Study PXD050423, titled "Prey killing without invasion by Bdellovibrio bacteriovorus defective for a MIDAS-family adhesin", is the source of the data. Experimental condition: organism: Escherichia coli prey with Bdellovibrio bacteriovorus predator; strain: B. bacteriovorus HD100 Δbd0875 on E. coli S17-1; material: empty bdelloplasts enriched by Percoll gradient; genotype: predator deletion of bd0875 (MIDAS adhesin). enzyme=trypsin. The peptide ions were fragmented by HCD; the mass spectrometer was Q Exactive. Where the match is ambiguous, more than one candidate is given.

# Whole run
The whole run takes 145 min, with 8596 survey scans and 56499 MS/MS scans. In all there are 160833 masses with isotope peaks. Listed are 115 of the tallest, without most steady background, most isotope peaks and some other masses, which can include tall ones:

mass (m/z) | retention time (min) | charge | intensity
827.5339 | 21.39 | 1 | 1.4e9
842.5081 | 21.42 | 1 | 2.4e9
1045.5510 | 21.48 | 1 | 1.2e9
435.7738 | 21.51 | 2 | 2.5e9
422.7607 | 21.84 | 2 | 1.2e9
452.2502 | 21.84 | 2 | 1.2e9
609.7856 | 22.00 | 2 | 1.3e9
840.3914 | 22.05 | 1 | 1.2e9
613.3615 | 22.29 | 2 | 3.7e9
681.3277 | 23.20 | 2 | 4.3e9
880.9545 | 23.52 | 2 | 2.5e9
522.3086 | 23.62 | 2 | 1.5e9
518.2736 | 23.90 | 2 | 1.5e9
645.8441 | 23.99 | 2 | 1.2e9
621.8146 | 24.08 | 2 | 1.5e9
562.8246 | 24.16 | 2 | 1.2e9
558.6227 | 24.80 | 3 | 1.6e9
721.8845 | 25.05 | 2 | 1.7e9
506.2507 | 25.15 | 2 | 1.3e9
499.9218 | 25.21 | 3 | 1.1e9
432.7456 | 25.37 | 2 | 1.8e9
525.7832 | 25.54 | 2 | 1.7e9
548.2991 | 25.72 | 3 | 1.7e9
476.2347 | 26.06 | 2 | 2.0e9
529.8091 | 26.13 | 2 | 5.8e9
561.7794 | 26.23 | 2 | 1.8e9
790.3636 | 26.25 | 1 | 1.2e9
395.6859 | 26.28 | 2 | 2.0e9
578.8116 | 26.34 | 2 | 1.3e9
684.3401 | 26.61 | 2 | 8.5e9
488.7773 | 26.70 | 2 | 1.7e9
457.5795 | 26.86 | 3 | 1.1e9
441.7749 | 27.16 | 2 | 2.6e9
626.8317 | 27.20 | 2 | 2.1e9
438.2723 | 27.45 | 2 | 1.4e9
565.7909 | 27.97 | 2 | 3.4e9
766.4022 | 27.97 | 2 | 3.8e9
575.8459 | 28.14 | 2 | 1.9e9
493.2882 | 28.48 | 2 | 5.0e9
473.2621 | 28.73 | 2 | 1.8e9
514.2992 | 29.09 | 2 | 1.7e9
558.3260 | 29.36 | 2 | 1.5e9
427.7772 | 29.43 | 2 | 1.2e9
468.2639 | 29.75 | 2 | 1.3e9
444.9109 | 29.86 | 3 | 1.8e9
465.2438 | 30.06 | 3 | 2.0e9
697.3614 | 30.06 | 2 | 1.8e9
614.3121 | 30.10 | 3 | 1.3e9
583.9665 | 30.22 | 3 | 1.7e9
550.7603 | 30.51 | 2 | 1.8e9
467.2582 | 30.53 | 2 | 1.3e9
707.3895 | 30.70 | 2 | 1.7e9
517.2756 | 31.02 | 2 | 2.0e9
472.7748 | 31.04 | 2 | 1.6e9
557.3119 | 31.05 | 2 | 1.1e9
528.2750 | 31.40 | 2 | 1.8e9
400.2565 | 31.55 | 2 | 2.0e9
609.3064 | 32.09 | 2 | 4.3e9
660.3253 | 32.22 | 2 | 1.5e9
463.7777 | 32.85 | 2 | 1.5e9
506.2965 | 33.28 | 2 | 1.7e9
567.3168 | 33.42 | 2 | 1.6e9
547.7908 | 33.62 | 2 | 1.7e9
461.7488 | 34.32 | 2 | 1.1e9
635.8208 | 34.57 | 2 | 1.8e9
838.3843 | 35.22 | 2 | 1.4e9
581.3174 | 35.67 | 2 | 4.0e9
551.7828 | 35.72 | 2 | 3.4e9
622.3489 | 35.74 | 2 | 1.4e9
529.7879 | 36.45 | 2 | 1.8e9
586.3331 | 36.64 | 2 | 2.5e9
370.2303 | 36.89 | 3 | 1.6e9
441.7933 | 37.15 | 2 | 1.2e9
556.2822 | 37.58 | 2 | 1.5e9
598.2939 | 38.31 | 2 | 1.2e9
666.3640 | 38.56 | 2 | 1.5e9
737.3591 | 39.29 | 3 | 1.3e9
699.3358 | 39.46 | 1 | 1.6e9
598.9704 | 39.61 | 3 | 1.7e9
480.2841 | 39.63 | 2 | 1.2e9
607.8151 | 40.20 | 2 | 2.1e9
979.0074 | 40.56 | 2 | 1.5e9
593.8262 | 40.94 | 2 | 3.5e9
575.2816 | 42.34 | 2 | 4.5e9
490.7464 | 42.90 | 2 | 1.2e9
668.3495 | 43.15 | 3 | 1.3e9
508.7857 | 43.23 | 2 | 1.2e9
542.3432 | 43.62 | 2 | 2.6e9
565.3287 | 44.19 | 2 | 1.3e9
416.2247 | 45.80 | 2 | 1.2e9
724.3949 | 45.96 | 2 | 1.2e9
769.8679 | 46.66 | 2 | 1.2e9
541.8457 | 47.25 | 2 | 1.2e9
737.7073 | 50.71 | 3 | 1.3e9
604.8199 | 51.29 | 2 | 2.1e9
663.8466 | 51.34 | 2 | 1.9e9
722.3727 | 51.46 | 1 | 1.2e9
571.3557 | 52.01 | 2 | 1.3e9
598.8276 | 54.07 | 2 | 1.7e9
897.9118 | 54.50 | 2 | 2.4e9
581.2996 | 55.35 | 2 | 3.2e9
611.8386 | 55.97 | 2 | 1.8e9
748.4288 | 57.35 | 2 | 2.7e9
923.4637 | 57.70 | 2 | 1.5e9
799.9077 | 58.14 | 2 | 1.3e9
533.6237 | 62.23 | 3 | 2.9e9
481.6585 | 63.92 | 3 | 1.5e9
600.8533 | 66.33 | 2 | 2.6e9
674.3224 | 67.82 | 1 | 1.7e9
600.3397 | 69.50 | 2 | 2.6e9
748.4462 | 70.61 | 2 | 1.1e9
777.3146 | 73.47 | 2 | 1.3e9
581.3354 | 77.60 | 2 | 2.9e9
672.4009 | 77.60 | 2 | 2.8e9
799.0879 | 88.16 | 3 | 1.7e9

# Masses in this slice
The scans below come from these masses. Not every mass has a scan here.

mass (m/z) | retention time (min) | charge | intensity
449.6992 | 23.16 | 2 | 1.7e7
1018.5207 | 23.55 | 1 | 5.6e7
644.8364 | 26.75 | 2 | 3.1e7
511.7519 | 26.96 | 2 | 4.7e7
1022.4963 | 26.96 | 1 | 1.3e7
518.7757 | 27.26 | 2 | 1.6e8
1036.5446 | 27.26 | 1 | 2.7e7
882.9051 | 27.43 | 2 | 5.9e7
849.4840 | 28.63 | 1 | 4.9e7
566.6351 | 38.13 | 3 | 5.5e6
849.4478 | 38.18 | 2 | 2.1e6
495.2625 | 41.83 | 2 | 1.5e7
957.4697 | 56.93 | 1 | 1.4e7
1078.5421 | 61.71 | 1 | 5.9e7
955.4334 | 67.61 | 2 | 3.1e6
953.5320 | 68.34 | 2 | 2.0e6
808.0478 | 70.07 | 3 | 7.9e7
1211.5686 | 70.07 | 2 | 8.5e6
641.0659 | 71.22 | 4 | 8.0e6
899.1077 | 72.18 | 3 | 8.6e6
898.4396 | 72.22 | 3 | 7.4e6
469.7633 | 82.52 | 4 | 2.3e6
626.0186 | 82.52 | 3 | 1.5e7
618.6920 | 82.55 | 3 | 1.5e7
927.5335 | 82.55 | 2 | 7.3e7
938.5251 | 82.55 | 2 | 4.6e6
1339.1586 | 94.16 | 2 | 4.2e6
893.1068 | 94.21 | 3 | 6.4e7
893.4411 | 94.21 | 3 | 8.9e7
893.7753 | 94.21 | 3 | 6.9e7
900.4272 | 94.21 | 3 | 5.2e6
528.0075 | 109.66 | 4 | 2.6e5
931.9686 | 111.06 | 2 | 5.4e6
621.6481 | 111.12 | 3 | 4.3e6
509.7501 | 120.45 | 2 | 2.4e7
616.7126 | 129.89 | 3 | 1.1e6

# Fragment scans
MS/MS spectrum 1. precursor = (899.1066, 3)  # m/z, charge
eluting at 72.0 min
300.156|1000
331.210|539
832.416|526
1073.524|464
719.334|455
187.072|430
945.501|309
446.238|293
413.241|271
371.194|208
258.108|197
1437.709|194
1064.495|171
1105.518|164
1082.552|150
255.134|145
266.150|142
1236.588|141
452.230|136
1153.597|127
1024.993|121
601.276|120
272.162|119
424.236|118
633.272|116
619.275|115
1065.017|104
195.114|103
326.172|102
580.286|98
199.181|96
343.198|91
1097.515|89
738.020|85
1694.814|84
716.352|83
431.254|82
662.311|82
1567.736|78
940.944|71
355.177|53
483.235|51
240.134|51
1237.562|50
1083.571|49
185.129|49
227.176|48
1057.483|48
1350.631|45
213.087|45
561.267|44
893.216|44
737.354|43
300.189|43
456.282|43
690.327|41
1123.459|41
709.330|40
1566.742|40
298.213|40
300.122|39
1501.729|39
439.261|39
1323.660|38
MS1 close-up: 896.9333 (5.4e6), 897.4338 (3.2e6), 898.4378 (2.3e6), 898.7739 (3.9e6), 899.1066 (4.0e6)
First choice: DALLAPPAWQEGGSM[Oxidation]AHLLGTDDVGR as its M+2 isotope
Posterior probability: 98%
Peak labels: 331.21: y3 +VGR, 446.24: y4 +D, 561.27: y5 +D, 662.31: y6 +T, 719.33: y7 +G, 832.42: y8 +L, 945.50: y9 +L, 1082.55: y10 +H, 1153.60: y11 +A, 1105.52: y21++, 187.07: b2 +DA, 300.16: b3 +L, 413.24: b4 +L, 1323.66: y13-CH4SO, 1437.71: y15-CH4SO, 1694.81: y17-CH4SO, 1073.52: y21-CH4SO++, 272.16: a3, 185.13: int AL, 195.11: int PP, 199.18: int LL-CO, 227.18: int LL, 258.11: int QE, 266.15: int APP, 298.21: int ALL, 355.18: int PAW, 452.23: int PPAW, 483.24: int PAWQ, 580.29: int PPAWQ, 709.33: int PPAWQE

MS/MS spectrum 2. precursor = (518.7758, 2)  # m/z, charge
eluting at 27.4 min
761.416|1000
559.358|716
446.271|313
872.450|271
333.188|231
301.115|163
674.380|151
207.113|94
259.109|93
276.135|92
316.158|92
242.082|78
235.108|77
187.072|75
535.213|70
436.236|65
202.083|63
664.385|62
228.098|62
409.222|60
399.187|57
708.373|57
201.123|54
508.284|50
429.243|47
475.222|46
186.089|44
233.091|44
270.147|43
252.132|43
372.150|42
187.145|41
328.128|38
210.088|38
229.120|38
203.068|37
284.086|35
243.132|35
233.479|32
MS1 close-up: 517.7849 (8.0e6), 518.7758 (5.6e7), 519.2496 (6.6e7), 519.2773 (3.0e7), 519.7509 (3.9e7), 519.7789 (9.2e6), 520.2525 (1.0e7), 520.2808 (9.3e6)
First choice: FQSDILGTR
Posterior probability: 99%
Peak labels: 333.19: y3 +GTR, 446.27: y4 +L, 559.36: y5 +I, 674.38: y6 +D, 761.42: y7 +S, 276.14: b2 +FQ, 316.16: y3-NH3, 429.24: y4-NH3, 872.45: y8-NH3, 436.24: y8-H2O++, 259.11: b2-NH3, 201.12: int DI-CO, 203.07: int SD, 229.12: int DI

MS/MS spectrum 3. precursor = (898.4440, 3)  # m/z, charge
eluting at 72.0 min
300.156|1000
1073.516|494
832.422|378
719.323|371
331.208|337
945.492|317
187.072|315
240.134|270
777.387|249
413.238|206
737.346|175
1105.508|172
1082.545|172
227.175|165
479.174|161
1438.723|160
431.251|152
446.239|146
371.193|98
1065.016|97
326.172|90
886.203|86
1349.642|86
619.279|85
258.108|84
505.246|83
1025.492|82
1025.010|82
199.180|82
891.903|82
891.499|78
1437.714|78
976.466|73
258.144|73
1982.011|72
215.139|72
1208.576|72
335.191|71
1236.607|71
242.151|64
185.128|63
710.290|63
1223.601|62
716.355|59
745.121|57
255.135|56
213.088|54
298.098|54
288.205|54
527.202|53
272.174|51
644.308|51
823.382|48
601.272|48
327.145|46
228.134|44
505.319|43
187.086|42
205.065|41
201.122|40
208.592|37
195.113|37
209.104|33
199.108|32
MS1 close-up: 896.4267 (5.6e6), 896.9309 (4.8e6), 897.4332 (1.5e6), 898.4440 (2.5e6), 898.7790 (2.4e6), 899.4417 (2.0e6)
First choice: DALLAPPAWQEGGSM[Oxidation]AHLLGTDDVGR
Posterior probability: 90%
Peak labels: 331.21: y3 +VGR, 446.24: y4 +D, 719.32: y7 +GTD, 832.42: y8 +L, 945.49: y9 +L, 1082.55: y10 +H, 1105.51: y21++, 187.07: b2 +DA, 300.16: b3 +L, 413.24: b4 +L, 644.31: y6-H2O, 1437.71: y15-CH4SO, 1073.52: y21-CH4SO++, 185.13: int AL, 195.11: int PP, 199.18: int LL-CO, 209.10: int AH, 227.18: int LL, 258.11: int QE

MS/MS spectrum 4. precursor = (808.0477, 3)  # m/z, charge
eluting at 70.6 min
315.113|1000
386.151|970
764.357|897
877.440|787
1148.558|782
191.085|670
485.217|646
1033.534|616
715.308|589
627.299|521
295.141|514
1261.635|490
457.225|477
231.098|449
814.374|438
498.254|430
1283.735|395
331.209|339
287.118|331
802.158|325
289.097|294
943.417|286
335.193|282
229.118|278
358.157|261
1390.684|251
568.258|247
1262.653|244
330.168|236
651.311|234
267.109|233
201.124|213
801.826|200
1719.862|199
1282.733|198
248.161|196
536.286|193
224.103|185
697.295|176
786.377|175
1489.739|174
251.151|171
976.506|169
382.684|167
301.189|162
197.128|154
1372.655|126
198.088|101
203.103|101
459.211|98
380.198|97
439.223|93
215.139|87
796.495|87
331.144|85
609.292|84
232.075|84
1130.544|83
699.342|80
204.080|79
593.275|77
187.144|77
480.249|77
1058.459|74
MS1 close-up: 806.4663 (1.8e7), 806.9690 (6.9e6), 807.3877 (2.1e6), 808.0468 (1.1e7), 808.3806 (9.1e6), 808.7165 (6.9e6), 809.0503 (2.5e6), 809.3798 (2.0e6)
First choice: SMPGC[Carbamidomethyl]AVTEVEIDGVLHEYSTK
Posterior probability: 99%
Peak labels: 248.16: y2 +TK, 335.19: y3 +S, 498.25: y4 +Y, 627.30: y5 +E, 764.36: y6 +H, 382.68: y6++, 877.44: y7 +L, 439.22: y7++, 976.51: y8 +V, 1033.53: y9 +G, 1148.56: y10 +D, 1261.64: y11 +I, 1390.68: y12 +E, 1489.74: y13 +V, 1719.86: y15 +TE, 480.25: y4-H2O, 609.29: y5-H2O, 1130.54: y10-H2O, 1372.66: y12-H2O, 191.09: a2, 289.10: int GC[Carbamidomethyl]A, 315.11: int PGC[Carbamidomethyl], 330.17: int VTE, 331.14: int C[Carbamidomethyl]AV, 386.15: int PGC[Carbamidomethyl]A, 459.21: int TEVE, 485.22: int PGC[Carbamidomethyl]AV

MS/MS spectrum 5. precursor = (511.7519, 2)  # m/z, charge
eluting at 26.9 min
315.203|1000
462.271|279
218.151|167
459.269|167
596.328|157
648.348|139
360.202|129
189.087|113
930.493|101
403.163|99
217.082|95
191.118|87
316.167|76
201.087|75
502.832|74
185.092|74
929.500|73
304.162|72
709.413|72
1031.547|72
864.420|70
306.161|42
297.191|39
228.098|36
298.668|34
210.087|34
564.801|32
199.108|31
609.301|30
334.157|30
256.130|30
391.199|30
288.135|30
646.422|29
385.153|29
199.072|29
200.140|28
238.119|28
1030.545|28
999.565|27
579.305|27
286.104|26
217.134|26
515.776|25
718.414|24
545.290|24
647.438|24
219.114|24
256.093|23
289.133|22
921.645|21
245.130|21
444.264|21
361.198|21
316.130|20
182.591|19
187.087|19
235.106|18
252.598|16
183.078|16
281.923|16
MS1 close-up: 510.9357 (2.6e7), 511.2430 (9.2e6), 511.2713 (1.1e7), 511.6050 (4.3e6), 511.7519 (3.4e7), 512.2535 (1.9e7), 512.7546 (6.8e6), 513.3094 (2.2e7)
First choice: ASSEWFPAK
Posterior probability: 99%
Peak labels: 218.15: y2 +AK, 315.20: y3 +P, 462.27: y4 +F, 648.35: y5 +W, 864.42: y7 +SE, 200.14: y2-H2O, 297.19: y3-H2O, 316.17: y5-NH3++, 228.10: b3-H2O, 189.09: int SE-CO, 199.07: int SE-H2O, 217.08: int SE, 217.13: int FP-CO, 245.13: int FP, 288.14: int EW-CO, 306.16: int WF-CO, 316.13: int EW, 334.16: int WF, 385.15: int SEW-H2O, 403.16: int SEW

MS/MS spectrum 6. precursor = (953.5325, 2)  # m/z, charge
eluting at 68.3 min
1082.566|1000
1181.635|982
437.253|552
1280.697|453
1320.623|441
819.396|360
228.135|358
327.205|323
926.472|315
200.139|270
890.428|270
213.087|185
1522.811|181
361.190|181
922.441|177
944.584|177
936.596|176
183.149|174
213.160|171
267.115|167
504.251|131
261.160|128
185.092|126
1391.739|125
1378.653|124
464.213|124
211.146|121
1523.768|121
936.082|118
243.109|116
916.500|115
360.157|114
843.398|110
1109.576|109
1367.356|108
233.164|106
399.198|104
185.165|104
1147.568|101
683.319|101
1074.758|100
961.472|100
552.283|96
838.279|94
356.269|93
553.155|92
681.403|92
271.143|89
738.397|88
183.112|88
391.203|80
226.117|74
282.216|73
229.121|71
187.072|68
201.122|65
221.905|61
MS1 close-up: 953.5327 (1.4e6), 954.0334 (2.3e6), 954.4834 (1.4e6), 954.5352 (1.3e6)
First choice: KVGVNQVVGVNLFDVYR
Posterior probability: 90%
Peak labels: 437.25: y3 +VYR, 552.28: y4 +D, 926.47: y7 +NLF, 1082.57: y9 +GV, 1181.64: y10 +V, 1280.70: y11 +V, 1522.81: y13 +NQ, 1391.74: y12-NH3, 211.15: b2-NH3, 271.14: int GVN, 327.21: int QVV, 399.20: int GVNQ

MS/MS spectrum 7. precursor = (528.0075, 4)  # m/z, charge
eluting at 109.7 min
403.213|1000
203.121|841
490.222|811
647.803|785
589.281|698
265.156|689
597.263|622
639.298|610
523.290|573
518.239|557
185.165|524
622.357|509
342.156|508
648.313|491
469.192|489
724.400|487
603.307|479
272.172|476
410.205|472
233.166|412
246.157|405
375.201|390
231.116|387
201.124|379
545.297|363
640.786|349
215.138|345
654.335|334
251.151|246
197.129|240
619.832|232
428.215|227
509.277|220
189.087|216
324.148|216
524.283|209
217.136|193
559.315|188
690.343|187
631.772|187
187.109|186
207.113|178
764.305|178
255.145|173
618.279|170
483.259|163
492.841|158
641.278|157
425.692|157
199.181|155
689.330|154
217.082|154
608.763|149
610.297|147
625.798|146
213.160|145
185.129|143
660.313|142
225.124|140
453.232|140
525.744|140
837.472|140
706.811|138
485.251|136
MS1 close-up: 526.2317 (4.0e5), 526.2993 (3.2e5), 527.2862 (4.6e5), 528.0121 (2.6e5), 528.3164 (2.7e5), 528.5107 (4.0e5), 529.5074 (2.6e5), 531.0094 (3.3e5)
First choice: LHYALVDEVDSILIDEAR and a calcium ion in place of two protons (+37.947 Da), position not fixed by the fragments
Posterior probability: 90%
Peak labels: 246.16: y2 +AR, 375.20: y3 +E, 490.22: y4 +D, 603.31: y5 +I, 706.81: y12++, 251.15: b2 +LH, 485.25: b4 +YA, 425.69: b7++ +LVD[Cation:Ca], 597.26: b10++ +EVD, 640.79: b11++ +S, 631.77: b11-H2O++

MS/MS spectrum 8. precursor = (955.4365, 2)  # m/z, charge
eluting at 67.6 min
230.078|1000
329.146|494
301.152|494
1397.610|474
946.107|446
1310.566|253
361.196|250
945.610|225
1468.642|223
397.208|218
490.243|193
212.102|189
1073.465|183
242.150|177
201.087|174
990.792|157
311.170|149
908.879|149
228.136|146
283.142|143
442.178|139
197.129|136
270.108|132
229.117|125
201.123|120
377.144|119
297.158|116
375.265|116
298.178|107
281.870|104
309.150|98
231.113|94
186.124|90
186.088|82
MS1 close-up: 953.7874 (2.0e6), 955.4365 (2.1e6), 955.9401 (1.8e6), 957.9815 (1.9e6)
First choice: DGGVIASGYNEELDEWR
Posterior probability: 90%
Peak labels: 361.20: y2 +WR, 490.24: y3 +E, 1310.57: y10, 1397.61: y11 +S, 1468.64: y12 +A, 230.08: b3 +DGG, 329.15: b4 +V, 1073.47: y8-NH3, 301.15: a4, 201.12: int LD-CO, 229.12: int LD

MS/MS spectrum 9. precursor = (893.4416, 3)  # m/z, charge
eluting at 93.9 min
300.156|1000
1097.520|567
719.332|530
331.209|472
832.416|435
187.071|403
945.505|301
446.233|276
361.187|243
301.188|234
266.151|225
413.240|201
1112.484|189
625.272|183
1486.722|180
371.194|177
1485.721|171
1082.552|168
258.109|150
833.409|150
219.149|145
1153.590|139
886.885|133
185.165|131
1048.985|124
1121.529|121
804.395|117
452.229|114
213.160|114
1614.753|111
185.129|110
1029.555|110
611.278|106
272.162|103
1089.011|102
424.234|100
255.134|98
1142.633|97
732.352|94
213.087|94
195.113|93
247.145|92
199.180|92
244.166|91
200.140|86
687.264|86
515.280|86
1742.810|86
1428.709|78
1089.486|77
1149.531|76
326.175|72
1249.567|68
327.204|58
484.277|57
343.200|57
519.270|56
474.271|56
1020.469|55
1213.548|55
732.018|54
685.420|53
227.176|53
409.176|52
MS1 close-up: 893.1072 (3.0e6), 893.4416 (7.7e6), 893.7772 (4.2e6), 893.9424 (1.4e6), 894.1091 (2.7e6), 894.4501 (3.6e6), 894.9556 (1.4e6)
First choice: DALLAPPAWQEGGSMAHLLGTDDVGR as its M+1 isotope
Posterior probability: 99%
Peak labels: 331.21: y3 +VGR, 446.23: y4 +D, 719.33: y7 +GTD, 832.42: y8 +L, 945.51: y9 +L, 1082.55: y10 +H, 1153.59: y11 +A, 1485.72: y15, 1614.75: y16 +E, 1742.81: y17 +Q, 1048.99: y20++ +PAW, 1097.52: y21++ +P, 187.07: b2 +DA, 300.16: b3 +L, 413.24: b4 +L, 484.28: b5 +A, 1089.01: y21-NH3++, 272.16: a3, 185.13: int AL, 195.11: int PP, 199.18: int LL-CO, 227.18: int LL, 258.11: int QE, 266.15: int APP, 452.23: int PPAW, 1486.72: y15 M+1

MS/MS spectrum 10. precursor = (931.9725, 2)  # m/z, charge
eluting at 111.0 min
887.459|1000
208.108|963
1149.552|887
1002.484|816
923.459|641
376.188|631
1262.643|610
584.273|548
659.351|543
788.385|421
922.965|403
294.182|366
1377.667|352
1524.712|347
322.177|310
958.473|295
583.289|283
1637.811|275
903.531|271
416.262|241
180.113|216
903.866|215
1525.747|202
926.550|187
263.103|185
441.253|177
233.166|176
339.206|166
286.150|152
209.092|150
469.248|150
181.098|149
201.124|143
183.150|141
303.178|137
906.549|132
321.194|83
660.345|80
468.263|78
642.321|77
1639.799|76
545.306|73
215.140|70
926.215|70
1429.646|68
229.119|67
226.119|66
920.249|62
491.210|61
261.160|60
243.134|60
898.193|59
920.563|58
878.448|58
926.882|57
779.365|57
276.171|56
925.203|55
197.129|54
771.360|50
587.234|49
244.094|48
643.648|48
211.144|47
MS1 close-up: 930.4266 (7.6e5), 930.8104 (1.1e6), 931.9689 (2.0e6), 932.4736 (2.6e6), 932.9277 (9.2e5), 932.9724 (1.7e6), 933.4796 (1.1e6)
First choice: QPIFDLFDVENEIQR
Posterior probability: 99%
Peak labels: 303.18: y2 +QR, 416.26: y3 +I, 545.31: y4 +E, 659.35: y5 +N, 788.39: y6 +E, 887.46: y7 +V, 1002.48: y8 +D, 1149.55: y9 +F, 1262.64: y10 +L, 1377.67: y11 +D, 1524.71: y12 +F, 1637.81: y13 +I, 226.12: b2 +QP, 339.21: b3 +I, 286.15: y2-NH3, 642.32: y5-NH3, 771.36: y6-NH3, 208.11: b2-H2O, 209.09: b2-NH3, 321.19: b3-H2O, 322.18: b3-NH3, 468.26: b4-H2O, 469.25: b4-NH3, 583.29: b5-H2O, 584.27: b5-NH3, 958.47: b8-H2O, 1429.65: b12-H2O, 922.97: parent-H2O++, 923.46: parent-NH3++, 183.15: int PI-CO, 201.12: int DL-CO, 211.14: int PI, 215.14: int EI-CO, 229.12: int DL, 233.17: int IF-CO, 243.13: int EI, 244.09: int EN, 261.16: int IF, 263.10: int FD, 376.19: int IFD

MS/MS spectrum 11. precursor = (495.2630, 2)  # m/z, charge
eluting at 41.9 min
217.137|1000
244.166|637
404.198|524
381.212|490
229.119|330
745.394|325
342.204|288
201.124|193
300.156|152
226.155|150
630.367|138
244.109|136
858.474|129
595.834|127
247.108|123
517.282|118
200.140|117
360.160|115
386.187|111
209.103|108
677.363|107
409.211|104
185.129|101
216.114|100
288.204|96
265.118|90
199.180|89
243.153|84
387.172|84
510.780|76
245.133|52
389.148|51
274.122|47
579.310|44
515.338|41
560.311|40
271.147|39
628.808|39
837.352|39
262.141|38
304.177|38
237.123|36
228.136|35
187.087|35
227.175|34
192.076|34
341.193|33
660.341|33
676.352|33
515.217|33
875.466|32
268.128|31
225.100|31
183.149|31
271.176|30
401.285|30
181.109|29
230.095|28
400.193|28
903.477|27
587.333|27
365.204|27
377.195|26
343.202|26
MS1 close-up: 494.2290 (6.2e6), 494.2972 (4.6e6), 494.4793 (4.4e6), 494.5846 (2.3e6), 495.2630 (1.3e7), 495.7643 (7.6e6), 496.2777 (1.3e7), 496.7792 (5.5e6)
First choice: MLDLIC[Carbamidomethyl]PK
Posterior probability: 99%
Peak labels: 244.17: y2 +PK, 404.20: y3 +C[Carbamidomethyl], 517.28: y4 +I, 630.37: y5 +L, 745.39: y6 +D, 858.47: y7 +L, 245.13: b2 +ML, 360.16: b3 +D, 226.16: y2-H2O, 386.19: y3-H2O, 387.17: y3-NH3, 217.14: a2, 199.18: int LI-CO, 201.12: int LD-CO, 227.18: int LI, 229.12: int LD, 274.12: int IC[Carbamidomethyl], 342.20: int LDL

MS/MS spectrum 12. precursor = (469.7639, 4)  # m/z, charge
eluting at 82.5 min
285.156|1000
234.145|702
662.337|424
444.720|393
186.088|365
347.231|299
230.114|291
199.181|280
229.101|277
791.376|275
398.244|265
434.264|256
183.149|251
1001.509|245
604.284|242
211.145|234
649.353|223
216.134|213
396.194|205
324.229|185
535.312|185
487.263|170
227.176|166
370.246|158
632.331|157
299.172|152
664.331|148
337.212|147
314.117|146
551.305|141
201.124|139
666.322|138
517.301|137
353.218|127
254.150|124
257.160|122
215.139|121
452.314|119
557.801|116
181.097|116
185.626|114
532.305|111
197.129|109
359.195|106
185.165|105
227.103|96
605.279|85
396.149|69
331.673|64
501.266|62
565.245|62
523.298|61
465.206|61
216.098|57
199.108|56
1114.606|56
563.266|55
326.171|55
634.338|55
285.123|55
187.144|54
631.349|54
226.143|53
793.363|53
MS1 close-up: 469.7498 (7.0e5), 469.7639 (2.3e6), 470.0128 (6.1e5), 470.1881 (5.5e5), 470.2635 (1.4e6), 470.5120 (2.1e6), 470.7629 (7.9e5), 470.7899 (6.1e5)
First choice: VGQILEEPLLINTSLSK and a sodium ion in place of a proton (+21.982 Da), position not fixed by the fragments
Posterior probability: 90%
Peak labels: 234.15: y2 +SK, 347.23: y3 +L, 434.26: y4 +S, 535.31: y5 +T, 649.35: y6 +N, 285.16: b3 +VGQ, 398.24: b4 +I, 662.34: b6 +LE[Cation:Na], 791.38: b7 +E, 1001.51: b9 +PL, 1114.61: b10 +L, 216.13: y2-H2O, 517.30: y5-H2O, 631.35: y6-H2O, 632.33: y6-NH3, 257.16: a3, 370.25: a4, 183.15: int PL-CO, 186.09: int GQ, 199.11: int EP-CO, 199.18: int IL-CO, 201.12: int SL, 211.15: int PL, 216.10: int NT, 227.10: int EP, 227.18: int IL, 299.17: int GQI, 324.23: int PLL

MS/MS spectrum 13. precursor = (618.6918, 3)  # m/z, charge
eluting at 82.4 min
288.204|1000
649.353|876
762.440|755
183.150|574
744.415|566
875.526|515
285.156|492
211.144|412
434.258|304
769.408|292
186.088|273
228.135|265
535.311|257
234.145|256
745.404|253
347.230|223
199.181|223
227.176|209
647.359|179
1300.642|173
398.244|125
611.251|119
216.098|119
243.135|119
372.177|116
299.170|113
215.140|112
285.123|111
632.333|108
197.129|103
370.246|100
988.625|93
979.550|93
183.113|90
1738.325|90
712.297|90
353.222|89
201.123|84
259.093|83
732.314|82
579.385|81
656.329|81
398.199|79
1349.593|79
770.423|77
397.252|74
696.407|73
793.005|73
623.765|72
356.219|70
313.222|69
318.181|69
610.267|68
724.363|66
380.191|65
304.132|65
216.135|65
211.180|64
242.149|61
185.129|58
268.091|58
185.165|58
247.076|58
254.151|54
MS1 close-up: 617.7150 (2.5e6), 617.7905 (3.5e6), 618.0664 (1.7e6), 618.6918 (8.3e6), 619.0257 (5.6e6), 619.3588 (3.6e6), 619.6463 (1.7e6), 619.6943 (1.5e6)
Relative to scan 12, the neutral mass is about 21.97 Da lighter. The peaks in common include that scan's b3, b4, y2, y3, y4, y5 and y6. Moved by the same mass: scan 12's b7 to 769.41, b9 to 979.55.
First choice: VGQILEEPLLINTSLSK
Posterior probability: 99%
Peak labels: 234.15: y2 +SK, 347.23: y3 +L, 434.26: y4 +S, 535.31: y5 +T, 649.35: y6 +N, 762.44: y7 +I, 875.53: y8 +L, 285.16: b3 +VGQ, 398.24: b4 +I, 769.41: b7 +LEE, 979.55: b9 +PL, 216.14: y2-H2O, 632.33: y6-NH3, 745.40: y7-NH3, 370.25: a4, 183.11: int SL-H2O, 183.15: int PL-CO, 186.09: int GQ, 199.18: int IL-CO, 201.12: int SL, 211.14: int PL, 215.14: int LE-CO, 216.10: int NT, 227.18: int IL, 228.14: int IN, 242.15: int QI, 243.14: int LE, 259.09: int EE, 299.17: int GQI, 356.22: int ILE, 372.18: int LEE

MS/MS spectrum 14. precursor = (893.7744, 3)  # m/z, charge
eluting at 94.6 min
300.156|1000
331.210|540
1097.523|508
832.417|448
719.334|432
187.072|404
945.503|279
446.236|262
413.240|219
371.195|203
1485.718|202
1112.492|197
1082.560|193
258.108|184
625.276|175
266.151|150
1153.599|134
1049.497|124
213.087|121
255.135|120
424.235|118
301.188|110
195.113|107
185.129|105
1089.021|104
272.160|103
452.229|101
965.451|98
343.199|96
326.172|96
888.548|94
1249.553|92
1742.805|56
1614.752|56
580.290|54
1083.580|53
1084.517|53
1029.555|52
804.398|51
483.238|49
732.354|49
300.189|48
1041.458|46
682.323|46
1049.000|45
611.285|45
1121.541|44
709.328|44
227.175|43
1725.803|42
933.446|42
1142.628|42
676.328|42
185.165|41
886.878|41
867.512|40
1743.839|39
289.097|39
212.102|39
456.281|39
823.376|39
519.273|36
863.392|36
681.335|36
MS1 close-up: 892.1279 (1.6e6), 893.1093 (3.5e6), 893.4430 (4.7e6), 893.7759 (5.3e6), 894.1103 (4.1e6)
First choice: DALLAPPAWQEGGSMAHLLGTDDVGR as its M+2 isotope
Posterior probability: 99%
Peak labels: 331.21: y3 +VGR, 446.24: y4 +D, 719.33: y7 +GTD, 832.42: y8 +L, 945.50: y9 +L, 1082.56: y10 +H, 1153.60: y11 +A, 1485.72: y15, 1614.75: y16 +E, 1742.81: y17 +Q, 1049.00: y20++ +PAW, 1097.52: y21++ +P, 187.07: b2 +DA, 300.16: b3 +L, 413.24: b4 +L, 1725.80: y17-NH3, 863.39: y17-NH3++, 272.16: a3, 185.13: int AL, 195.11: int PP, 227.18: int LL, 258.11: int QE, 266.15: int APP, 452.23: int PPAW, 483.24: int PAWQ, 580.29: int PPAWQ, 709.33: int PPAWQE, 1049.50: y20++ M+1

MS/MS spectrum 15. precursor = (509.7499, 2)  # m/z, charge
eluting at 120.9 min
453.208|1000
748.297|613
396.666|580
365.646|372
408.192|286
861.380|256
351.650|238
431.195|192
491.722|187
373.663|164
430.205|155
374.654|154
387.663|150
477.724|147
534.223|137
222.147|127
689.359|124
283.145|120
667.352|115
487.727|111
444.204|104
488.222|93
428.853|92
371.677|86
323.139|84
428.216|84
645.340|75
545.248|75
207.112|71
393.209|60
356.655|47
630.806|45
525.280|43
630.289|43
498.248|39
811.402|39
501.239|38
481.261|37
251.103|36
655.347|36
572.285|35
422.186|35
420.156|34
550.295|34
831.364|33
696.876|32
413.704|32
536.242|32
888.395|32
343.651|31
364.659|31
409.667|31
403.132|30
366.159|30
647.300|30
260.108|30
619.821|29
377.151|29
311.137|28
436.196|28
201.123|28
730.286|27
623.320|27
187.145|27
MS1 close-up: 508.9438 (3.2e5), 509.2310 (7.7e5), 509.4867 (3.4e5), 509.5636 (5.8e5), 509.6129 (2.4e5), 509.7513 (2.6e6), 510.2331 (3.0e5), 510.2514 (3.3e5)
First choice: none found

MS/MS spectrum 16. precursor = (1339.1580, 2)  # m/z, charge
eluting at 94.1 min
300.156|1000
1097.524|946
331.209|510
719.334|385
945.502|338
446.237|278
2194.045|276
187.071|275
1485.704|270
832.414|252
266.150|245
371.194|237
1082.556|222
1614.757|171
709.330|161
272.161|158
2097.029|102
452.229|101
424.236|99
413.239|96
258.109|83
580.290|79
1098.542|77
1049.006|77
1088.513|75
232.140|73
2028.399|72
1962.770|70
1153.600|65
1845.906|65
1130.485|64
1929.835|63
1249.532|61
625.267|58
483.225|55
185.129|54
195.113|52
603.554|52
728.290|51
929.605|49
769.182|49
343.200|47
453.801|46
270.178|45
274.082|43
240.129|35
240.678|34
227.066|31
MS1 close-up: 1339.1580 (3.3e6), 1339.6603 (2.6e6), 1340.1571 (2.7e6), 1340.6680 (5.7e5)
Compared with scan 3, the neutral mass is about 16.01 Da lighter. Shared peaks include that scan's b3, b4, y3, y4, y7, y8, y9 and y10. Moved by the same mass, divided by the ion's charge: that scan's y21++ to 1097.52.
First choice: DALLAPPAWQEGGSMAHLLGTDDVGR
Posterior probability: 99%
Peak labels: 232.14: y2 +GR, 331.21: y3 +V, 446.24: y4 +D, 719.33: y7 +GTD, 832.41: y8 +L, 945.50: y9 +L, 1082.56: y10 +H, 1153.60: y11 +A, 1485.70: y15, 1614.76: y16 +E, 1049.01: y20++, 2194.05: y21 +P, 1097.52: y21++, 187.07: b2 +DA, 300.16: b3 +L, 413.24: b4 +L, 1845.91: b18, 1088.51: y21-H2O++, 272.16: a3, 185.13: int AL, 195.11: int PP, 258.11: int QE, 266.15: int APP, 452.23: int PPAW, 580.29: int PPAWQ, 709.33: int PPAWQE

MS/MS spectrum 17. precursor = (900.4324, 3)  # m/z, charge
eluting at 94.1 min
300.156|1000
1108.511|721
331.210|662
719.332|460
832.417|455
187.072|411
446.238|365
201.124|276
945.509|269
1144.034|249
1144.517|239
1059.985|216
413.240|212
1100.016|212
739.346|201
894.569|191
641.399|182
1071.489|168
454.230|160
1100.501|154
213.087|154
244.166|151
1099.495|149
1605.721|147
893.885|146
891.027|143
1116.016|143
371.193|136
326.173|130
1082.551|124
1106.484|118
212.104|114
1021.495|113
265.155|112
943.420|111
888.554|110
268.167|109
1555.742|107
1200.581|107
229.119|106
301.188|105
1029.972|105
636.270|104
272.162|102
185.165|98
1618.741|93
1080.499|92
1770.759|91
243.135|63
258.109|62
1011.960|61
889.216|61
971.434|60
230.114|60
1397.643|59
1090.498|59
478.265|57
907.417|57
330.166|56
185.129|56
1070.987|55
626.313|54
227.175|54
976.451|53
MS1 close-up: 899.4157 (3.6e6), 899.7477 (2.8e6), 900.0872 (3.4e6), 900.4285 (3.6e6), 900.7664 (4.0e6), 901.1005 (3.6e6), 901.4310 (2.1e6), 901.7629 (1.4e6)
First choice: DALLAPPAWQEGGSMAHLLGTDDVGR + a sodium ion in place of a proton (+21.982 Da) (site open)
Posterior probability: 40%
Other possibilities: something unlisted, 60%
Peak labels: 331.21: y3 +VGR, 446.24: y4 +D, 719.33: y7 +GTD, 832.42: y8 +L, 945.51: y9 +L, 1082.55: y10 +H, 1059.99: y20++, 1108.51: y21++ +P, 1144.03: y22++ +A, 1200.58: y23++ +L, 187.07: b2 +DA, 300.16: b3 +L, 413.24: b4 +L, 1618.74: y16-H2O, 1099.50: y21-H2O++, 1397.64: b14-H2O, 272.16: a3, 185.13: int AL, 227.18: int LL

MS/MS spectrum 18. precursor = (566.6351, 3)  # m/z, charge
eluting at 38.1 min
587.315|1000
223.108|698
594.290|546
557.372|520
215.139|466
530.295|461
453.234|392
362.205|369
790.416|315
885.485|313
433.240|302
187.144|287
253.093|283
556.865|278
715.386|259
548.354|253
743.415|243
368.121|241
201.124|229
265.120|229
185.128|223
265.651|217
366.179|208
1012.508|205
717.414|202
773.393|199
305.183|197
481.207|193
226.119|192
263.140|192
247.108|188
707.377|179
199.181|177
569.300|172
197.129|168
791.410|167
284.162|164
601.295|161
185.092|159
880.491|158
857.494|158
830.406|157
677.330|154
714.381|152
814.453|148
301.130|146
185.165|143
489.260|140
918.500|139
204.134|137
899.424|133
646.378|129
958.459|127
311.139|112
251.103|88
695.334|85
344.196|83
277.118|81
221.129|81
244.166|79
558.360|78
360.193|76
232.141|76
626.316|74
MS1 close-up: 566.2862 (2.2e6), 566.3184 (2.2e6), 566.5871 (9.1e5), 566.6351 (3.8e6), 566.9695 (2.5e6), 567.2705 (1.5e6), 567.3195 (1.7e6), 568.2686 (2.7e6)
First choice: ILDHDITFGVGPAGTGK
Posterior probability: 99%
Peak labels: 204.13: y2 +GK, 305.18: y3 +T, 362.21: y4 +G, 433.24: y5 +A, 530.30: y6 +P, 265.65: y6++, 587.32: y7 +G, 743.42: y9 +GV, 594.29: b5, 707.38: b6 +I, 1012.51: b9 +TFG, 344.20: y4-H2O, 569.30: y7-H2O, 790.42: b7-H2O, 199.18: a2, 226.12: int GPA, 366.18: int LDH, 368.12: int DHD, 481.21: int LDHD

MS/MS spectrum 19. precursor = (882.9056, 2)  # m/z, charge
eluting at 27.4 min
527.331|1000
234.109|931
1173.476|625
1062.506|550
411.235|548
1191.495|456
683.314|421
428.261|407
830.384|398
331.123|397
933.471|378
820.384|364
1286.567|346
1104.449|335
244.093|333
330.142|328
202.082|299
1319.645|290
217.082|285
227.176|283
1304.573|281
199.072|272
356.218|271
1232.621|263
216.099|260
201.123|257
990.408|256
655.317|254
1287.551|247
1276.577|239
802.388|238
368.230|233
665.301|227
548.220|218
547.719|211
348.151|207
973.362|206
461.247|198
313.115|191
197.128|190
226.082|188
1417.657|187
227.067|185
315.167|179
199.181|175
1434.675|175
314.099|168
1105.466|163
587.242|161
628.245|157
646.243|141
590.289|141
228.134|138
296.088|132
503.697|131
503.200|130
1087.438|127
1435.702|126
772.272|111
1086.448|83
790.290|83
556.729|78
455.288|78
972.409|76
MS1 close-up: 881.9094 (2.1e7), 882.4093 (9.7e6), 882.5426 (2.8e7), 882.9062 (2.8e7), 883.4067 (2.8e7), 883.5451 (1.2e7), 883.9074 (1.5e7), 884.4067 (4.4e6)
First choice: AMQDSGLEITEENATR
Posterior probability: 99%
Peak labels: 461.25: y4, 590.29: y5 +E, 820.38: y7 +TE, 933.47: y8 +I, 1062.51: y9 +E, 1232.62: y11 +GL, 1319.65: y12 +S, 1434.68: y13 +D, 1304.57: b12, 1417.66: y13-NH3, 1286.57: b12-H2O, 1287.55: b12-NH3, 1276.58: a12, 356.22: int LEI

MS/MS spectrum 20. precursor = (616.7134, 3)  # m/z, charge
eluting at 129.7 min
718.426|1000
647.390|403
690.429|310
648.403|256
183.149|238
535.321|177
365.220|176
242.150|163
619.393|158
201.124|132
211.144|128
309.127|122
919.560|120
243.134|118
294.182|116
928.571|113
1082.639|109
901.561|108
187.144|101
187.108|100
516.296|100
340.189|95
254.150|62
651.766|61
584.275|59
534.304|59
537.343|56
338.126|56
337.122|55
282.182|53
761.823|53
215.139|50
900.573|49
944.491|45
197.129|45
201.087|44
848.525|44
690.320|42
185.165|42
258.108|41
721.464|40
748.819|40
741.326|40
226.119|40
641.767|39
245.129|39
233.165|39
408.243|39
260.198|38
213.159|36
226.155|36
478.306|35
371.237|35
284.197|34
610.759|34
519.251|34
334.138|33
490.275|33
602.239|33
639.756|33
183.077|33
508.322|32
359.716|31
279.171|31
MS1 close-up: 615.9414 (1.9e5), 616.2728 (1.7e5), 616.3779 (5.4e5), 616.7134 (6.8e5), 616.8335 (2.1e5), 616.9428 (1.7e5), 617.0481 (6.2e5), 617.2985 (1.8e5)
First choice: RYITLAPIATVLGLAFK as its M+1 isotope
Posterior probability: 99%
Peak labels: 294.18: y2 +FK, 365.22: y3 +A, 478.31: y4 +L, 535.32: y5 +G, 648.40: y6 +L, 848.53: y8 +TV, 919.56: y9 +A, 534.30: b4, 647.39: b5 +L, 718.43: b6 +A, 359.72: b6++, 408.24: b7++ +P, 928.57: b8 +I, 901.56: y9-H2O, 516.30: b4-H2O, 1082.64: b10-H2O, 619.39: a5, 690.43: a6, 900.57: a8, 183.15: int PI-CO, 185.17: int VL-CO, 187.14: int IT-CO, 197.13: int IT-H2O, 201.12: int TV, 211.14: int PI, 213.16: int VL, 215.14: int IT, 242.15: int GLA, 282.18: int LAP, 284.20: int LGL

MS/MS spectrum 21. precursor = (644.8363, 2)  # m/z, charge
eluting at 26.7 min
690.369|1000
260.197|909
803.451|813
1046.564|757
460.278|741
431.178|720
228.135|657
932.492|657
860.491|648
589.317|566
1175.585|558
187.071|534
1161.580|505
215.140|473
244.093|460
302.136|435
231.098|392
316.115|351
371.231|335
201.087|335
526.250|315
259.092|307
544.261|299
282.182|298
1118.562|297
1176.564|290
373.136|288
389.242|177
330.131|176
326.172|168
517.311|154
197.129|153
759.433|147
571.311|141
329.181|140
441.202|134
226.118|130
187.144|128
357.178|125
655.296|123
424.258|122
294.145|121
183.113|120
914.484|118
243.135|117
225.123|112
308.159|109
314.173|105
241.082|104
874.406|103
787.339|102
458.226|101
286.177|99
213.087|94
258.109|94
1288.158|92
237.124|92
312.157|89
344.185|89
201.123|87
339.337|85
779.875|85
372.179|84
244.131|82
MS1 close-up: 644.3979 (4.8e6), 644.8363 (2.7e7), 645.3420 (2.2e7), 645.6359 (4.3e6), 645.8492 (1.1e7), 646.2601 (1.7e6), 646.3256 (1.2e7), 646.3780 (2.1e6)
First choice: LGGEELTEAEIK
Posterior probability: 99%
Peak labels: 260.20: y2 +IK, 389.24: y3 +E, 460.28: y4 +A, 589.32: y5 +E, 690.37: y6 +T, 803.45: y7 +L, 932.49: y8 +E, 1118.56: y10 +GE, 1175.59: y11 +G, 228.14: b3 +LGG, 357.18: b4 +E, 371.23: y3-H2O, 571.31: y5-H2O, 914.48: y8-H2O, 329.18: a4, 244.09: int GGE, 302.14: int TEA, 314.17: int AEI, 316.12: int GEE, 326.17: int ELT-H2O, 330.13: int EAE, 344.19: int ELT, 372.18: int EEL, 373.14: int GGEE, 431.18: int TEAE

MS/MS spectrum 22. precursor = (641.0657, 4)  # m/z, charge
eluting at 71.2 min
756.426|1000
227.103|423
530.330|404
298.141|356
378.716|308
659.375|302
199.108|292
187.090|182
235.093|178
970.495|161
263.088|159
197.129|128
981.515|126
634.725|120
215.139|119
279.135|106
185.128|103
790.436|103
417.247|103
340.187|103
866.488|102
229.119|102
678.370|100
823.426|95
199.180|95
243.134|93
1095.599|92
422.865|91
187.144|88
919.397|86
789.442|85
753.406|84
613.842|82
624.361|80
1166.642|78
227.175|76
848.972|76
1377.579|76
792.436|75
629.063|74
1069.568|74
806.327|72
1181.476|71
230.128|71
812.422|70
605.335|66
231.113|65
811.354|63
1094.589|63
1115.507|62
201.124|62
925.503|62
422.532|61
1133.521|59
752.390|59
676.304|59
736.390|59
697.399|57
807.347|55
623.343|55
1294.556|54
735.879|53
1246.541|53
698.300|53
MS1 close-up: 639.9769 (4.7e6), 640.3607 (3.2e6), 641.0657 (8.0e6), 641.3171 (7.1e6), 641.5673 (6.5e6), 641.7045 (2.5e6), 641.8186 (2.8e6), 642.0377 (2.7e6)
First choice: MMIDEDTHAHLTPEAIPELLER
Posterior probability: 90%
Peak labels: 417.25: y3 +LER, 530.33: y4 +L, 659.38: y5 +E, 756.43: y6 +P, 378.72: y6++, 1166.64: y10, 263.09: b2 +MM, 1181.48: b10, 1294.56: b11 +L, 698.30: b12++ +T, 811.35: b14++ +PE, 235.09: a2, 298.14: int PEA, 340.19: int IPE

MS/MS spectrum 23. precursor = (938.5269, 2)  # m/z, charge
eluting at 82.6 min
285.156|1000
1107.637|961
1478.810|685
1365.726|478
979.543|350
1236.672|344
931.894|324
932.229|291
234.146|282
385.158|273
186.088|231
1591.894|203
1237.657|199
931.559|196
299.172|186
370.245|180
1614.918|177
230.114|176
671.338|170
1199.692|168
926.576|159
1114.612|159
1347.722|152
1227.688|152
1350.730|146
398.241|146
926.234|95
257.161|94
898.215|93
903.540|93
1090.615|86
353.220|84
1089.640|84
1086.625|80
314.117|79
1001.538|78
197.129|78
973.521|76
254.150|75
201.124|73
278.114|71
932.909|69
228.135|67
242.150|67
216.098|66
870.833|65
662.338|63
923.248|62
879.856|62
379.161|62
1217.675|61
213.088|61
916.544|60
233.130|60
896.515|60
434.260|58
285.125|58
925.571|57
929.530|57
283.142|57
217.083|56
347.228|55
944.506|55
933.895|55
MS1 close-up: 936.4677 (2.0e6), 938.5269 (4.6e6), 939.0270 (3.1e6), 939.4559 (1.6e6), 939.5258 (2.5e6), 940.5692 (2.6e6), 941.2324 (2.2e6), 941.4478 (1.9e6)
The same neutral mass as scan 12, in a different charge state and at about the same time. A modification may sit on another residue here, which would move the fragments between the two sites. Shared peaks include that scan's b3, b4, b10, y2, y3 and y4.
First choice: VGQILEEPLLINTSLSK plus a sodium ion in place of a proton (+21.982 Da), site not determined
Posterior probability: 90%
Peak labels: 234.15: y2 +SK, 347.23: y3 +L, 434.26: y4 +S, 1236.67: y11, 1365.73: y12 +E, 1478.81: y13 +L, 1591.89: y14 +I, 285.16: b3 +VGQ, 398.24: b4 +I, 1001.54: b9, 1114.61: b10 +L, 1227.69: b11 +I, 1347.72: y12-H2O, 257.16: a3, 370.25: a4, 1086.63: a10, 929.53: parent-H2O++, 299.17: int GQI

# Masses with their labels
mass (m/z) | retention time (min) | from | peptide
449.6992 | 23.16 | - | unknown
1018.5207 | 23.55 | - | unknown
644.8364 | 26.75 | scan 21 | LGGEELTEAEIK
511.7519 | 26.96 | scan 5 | ASSEWFPAK
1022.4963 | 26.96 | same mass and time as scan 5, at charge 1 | ASSEWFPAK
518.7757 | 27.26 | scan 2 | FQSDILGTR
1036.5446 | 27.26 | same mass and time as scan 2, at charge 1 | FQSDILGTR
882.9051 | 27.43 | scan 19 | AMQDSGLEITEENATR
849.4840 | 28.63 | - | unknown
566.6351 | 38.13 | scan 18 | ILDHDITFGVGPAGTGK
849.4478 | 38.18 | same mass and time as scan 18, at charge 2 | ILDHDITFGVGPAGTGK
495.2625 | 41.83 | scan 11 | MLDLIC[Carbamidomethyl]PK
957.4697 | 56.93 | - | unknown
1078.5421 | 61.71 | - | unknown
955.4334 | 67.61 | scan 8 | DGGVIASGYNEELDEWR
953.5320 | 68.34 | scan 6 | KVGVNQVVGVNLFDVYR
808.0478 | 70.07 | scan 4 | SMPGC[Carbamidomethyl]AVTEVEIDGVLHEYSTK
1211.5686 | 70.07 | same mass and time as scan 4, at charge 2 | SMPGC[Carbamidomethyl]AVTEVEIDGVLHEYSTK
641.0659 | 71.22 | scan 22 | MMIDEDTHAHLTPEAIPELLER
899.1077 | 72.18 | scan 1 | DALLAPPAWQEGGSM[Oxidation]AHLLGTDDVGR as its M+2 isotope
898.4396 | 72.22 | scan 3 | DALLAPPAWQEGGSM[Oxidation]AHLLGTDDVGR
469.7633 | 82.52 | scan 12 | VGQILEEPLLINTSLSK with a sodium ion in place of a proton (+21.982 Da) (unlocalised)
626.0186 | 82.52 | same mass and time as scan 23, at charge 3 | VGQILEEPLLINTSLSK and a sodium ion in place of a proton (+21.982 Da), position not fixed by the fragments
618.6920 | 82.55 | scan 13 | VGQILEEPLLINTSLSK
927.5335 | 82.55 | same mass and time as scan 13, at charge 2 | VGQILEEPLLINTSLSK
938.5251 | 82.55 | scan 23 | VGQILEEPLLINTSLSK with a sodium ion in place of a proton (+21.982 Da) (unlocalised)
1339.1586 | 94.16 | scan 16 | DALLAPPAWQEGGSMAHLLGTDDVGR
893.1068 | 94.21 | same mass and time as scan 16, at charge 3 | DALLAPPAWQEGGSMAHLLGTDDVGR
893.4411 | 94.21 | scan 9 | DALLAPPAWQEGGSMAHLLGTDDVGR as its M+1 isotope
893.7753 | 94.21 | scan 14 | DALLAPPAWQEGGSMAHLLGTDDVGR as its M+2 isotope
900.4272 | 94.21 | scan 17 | DALLAPPAWQEGGSMAHLLGTDDVGR and a sodium ion in place of a proton (+21.982 Da), position not fixed by the fragments (only a guess)
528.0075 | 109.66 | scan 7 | LHYALVDEVDSILIDEAR, carrying a calcium ion in place of two protons (+37.947 Da) at an undetermined site
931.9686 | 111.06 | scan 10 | QPIFDLFDVENEIQR
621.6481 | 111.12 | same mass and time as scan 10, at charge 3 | QPIFDLFDVENEIQR
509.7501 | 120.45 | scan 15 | unknown
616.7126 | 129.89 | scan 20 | RYITLAPIATVLGLAFK as its M+1 isotope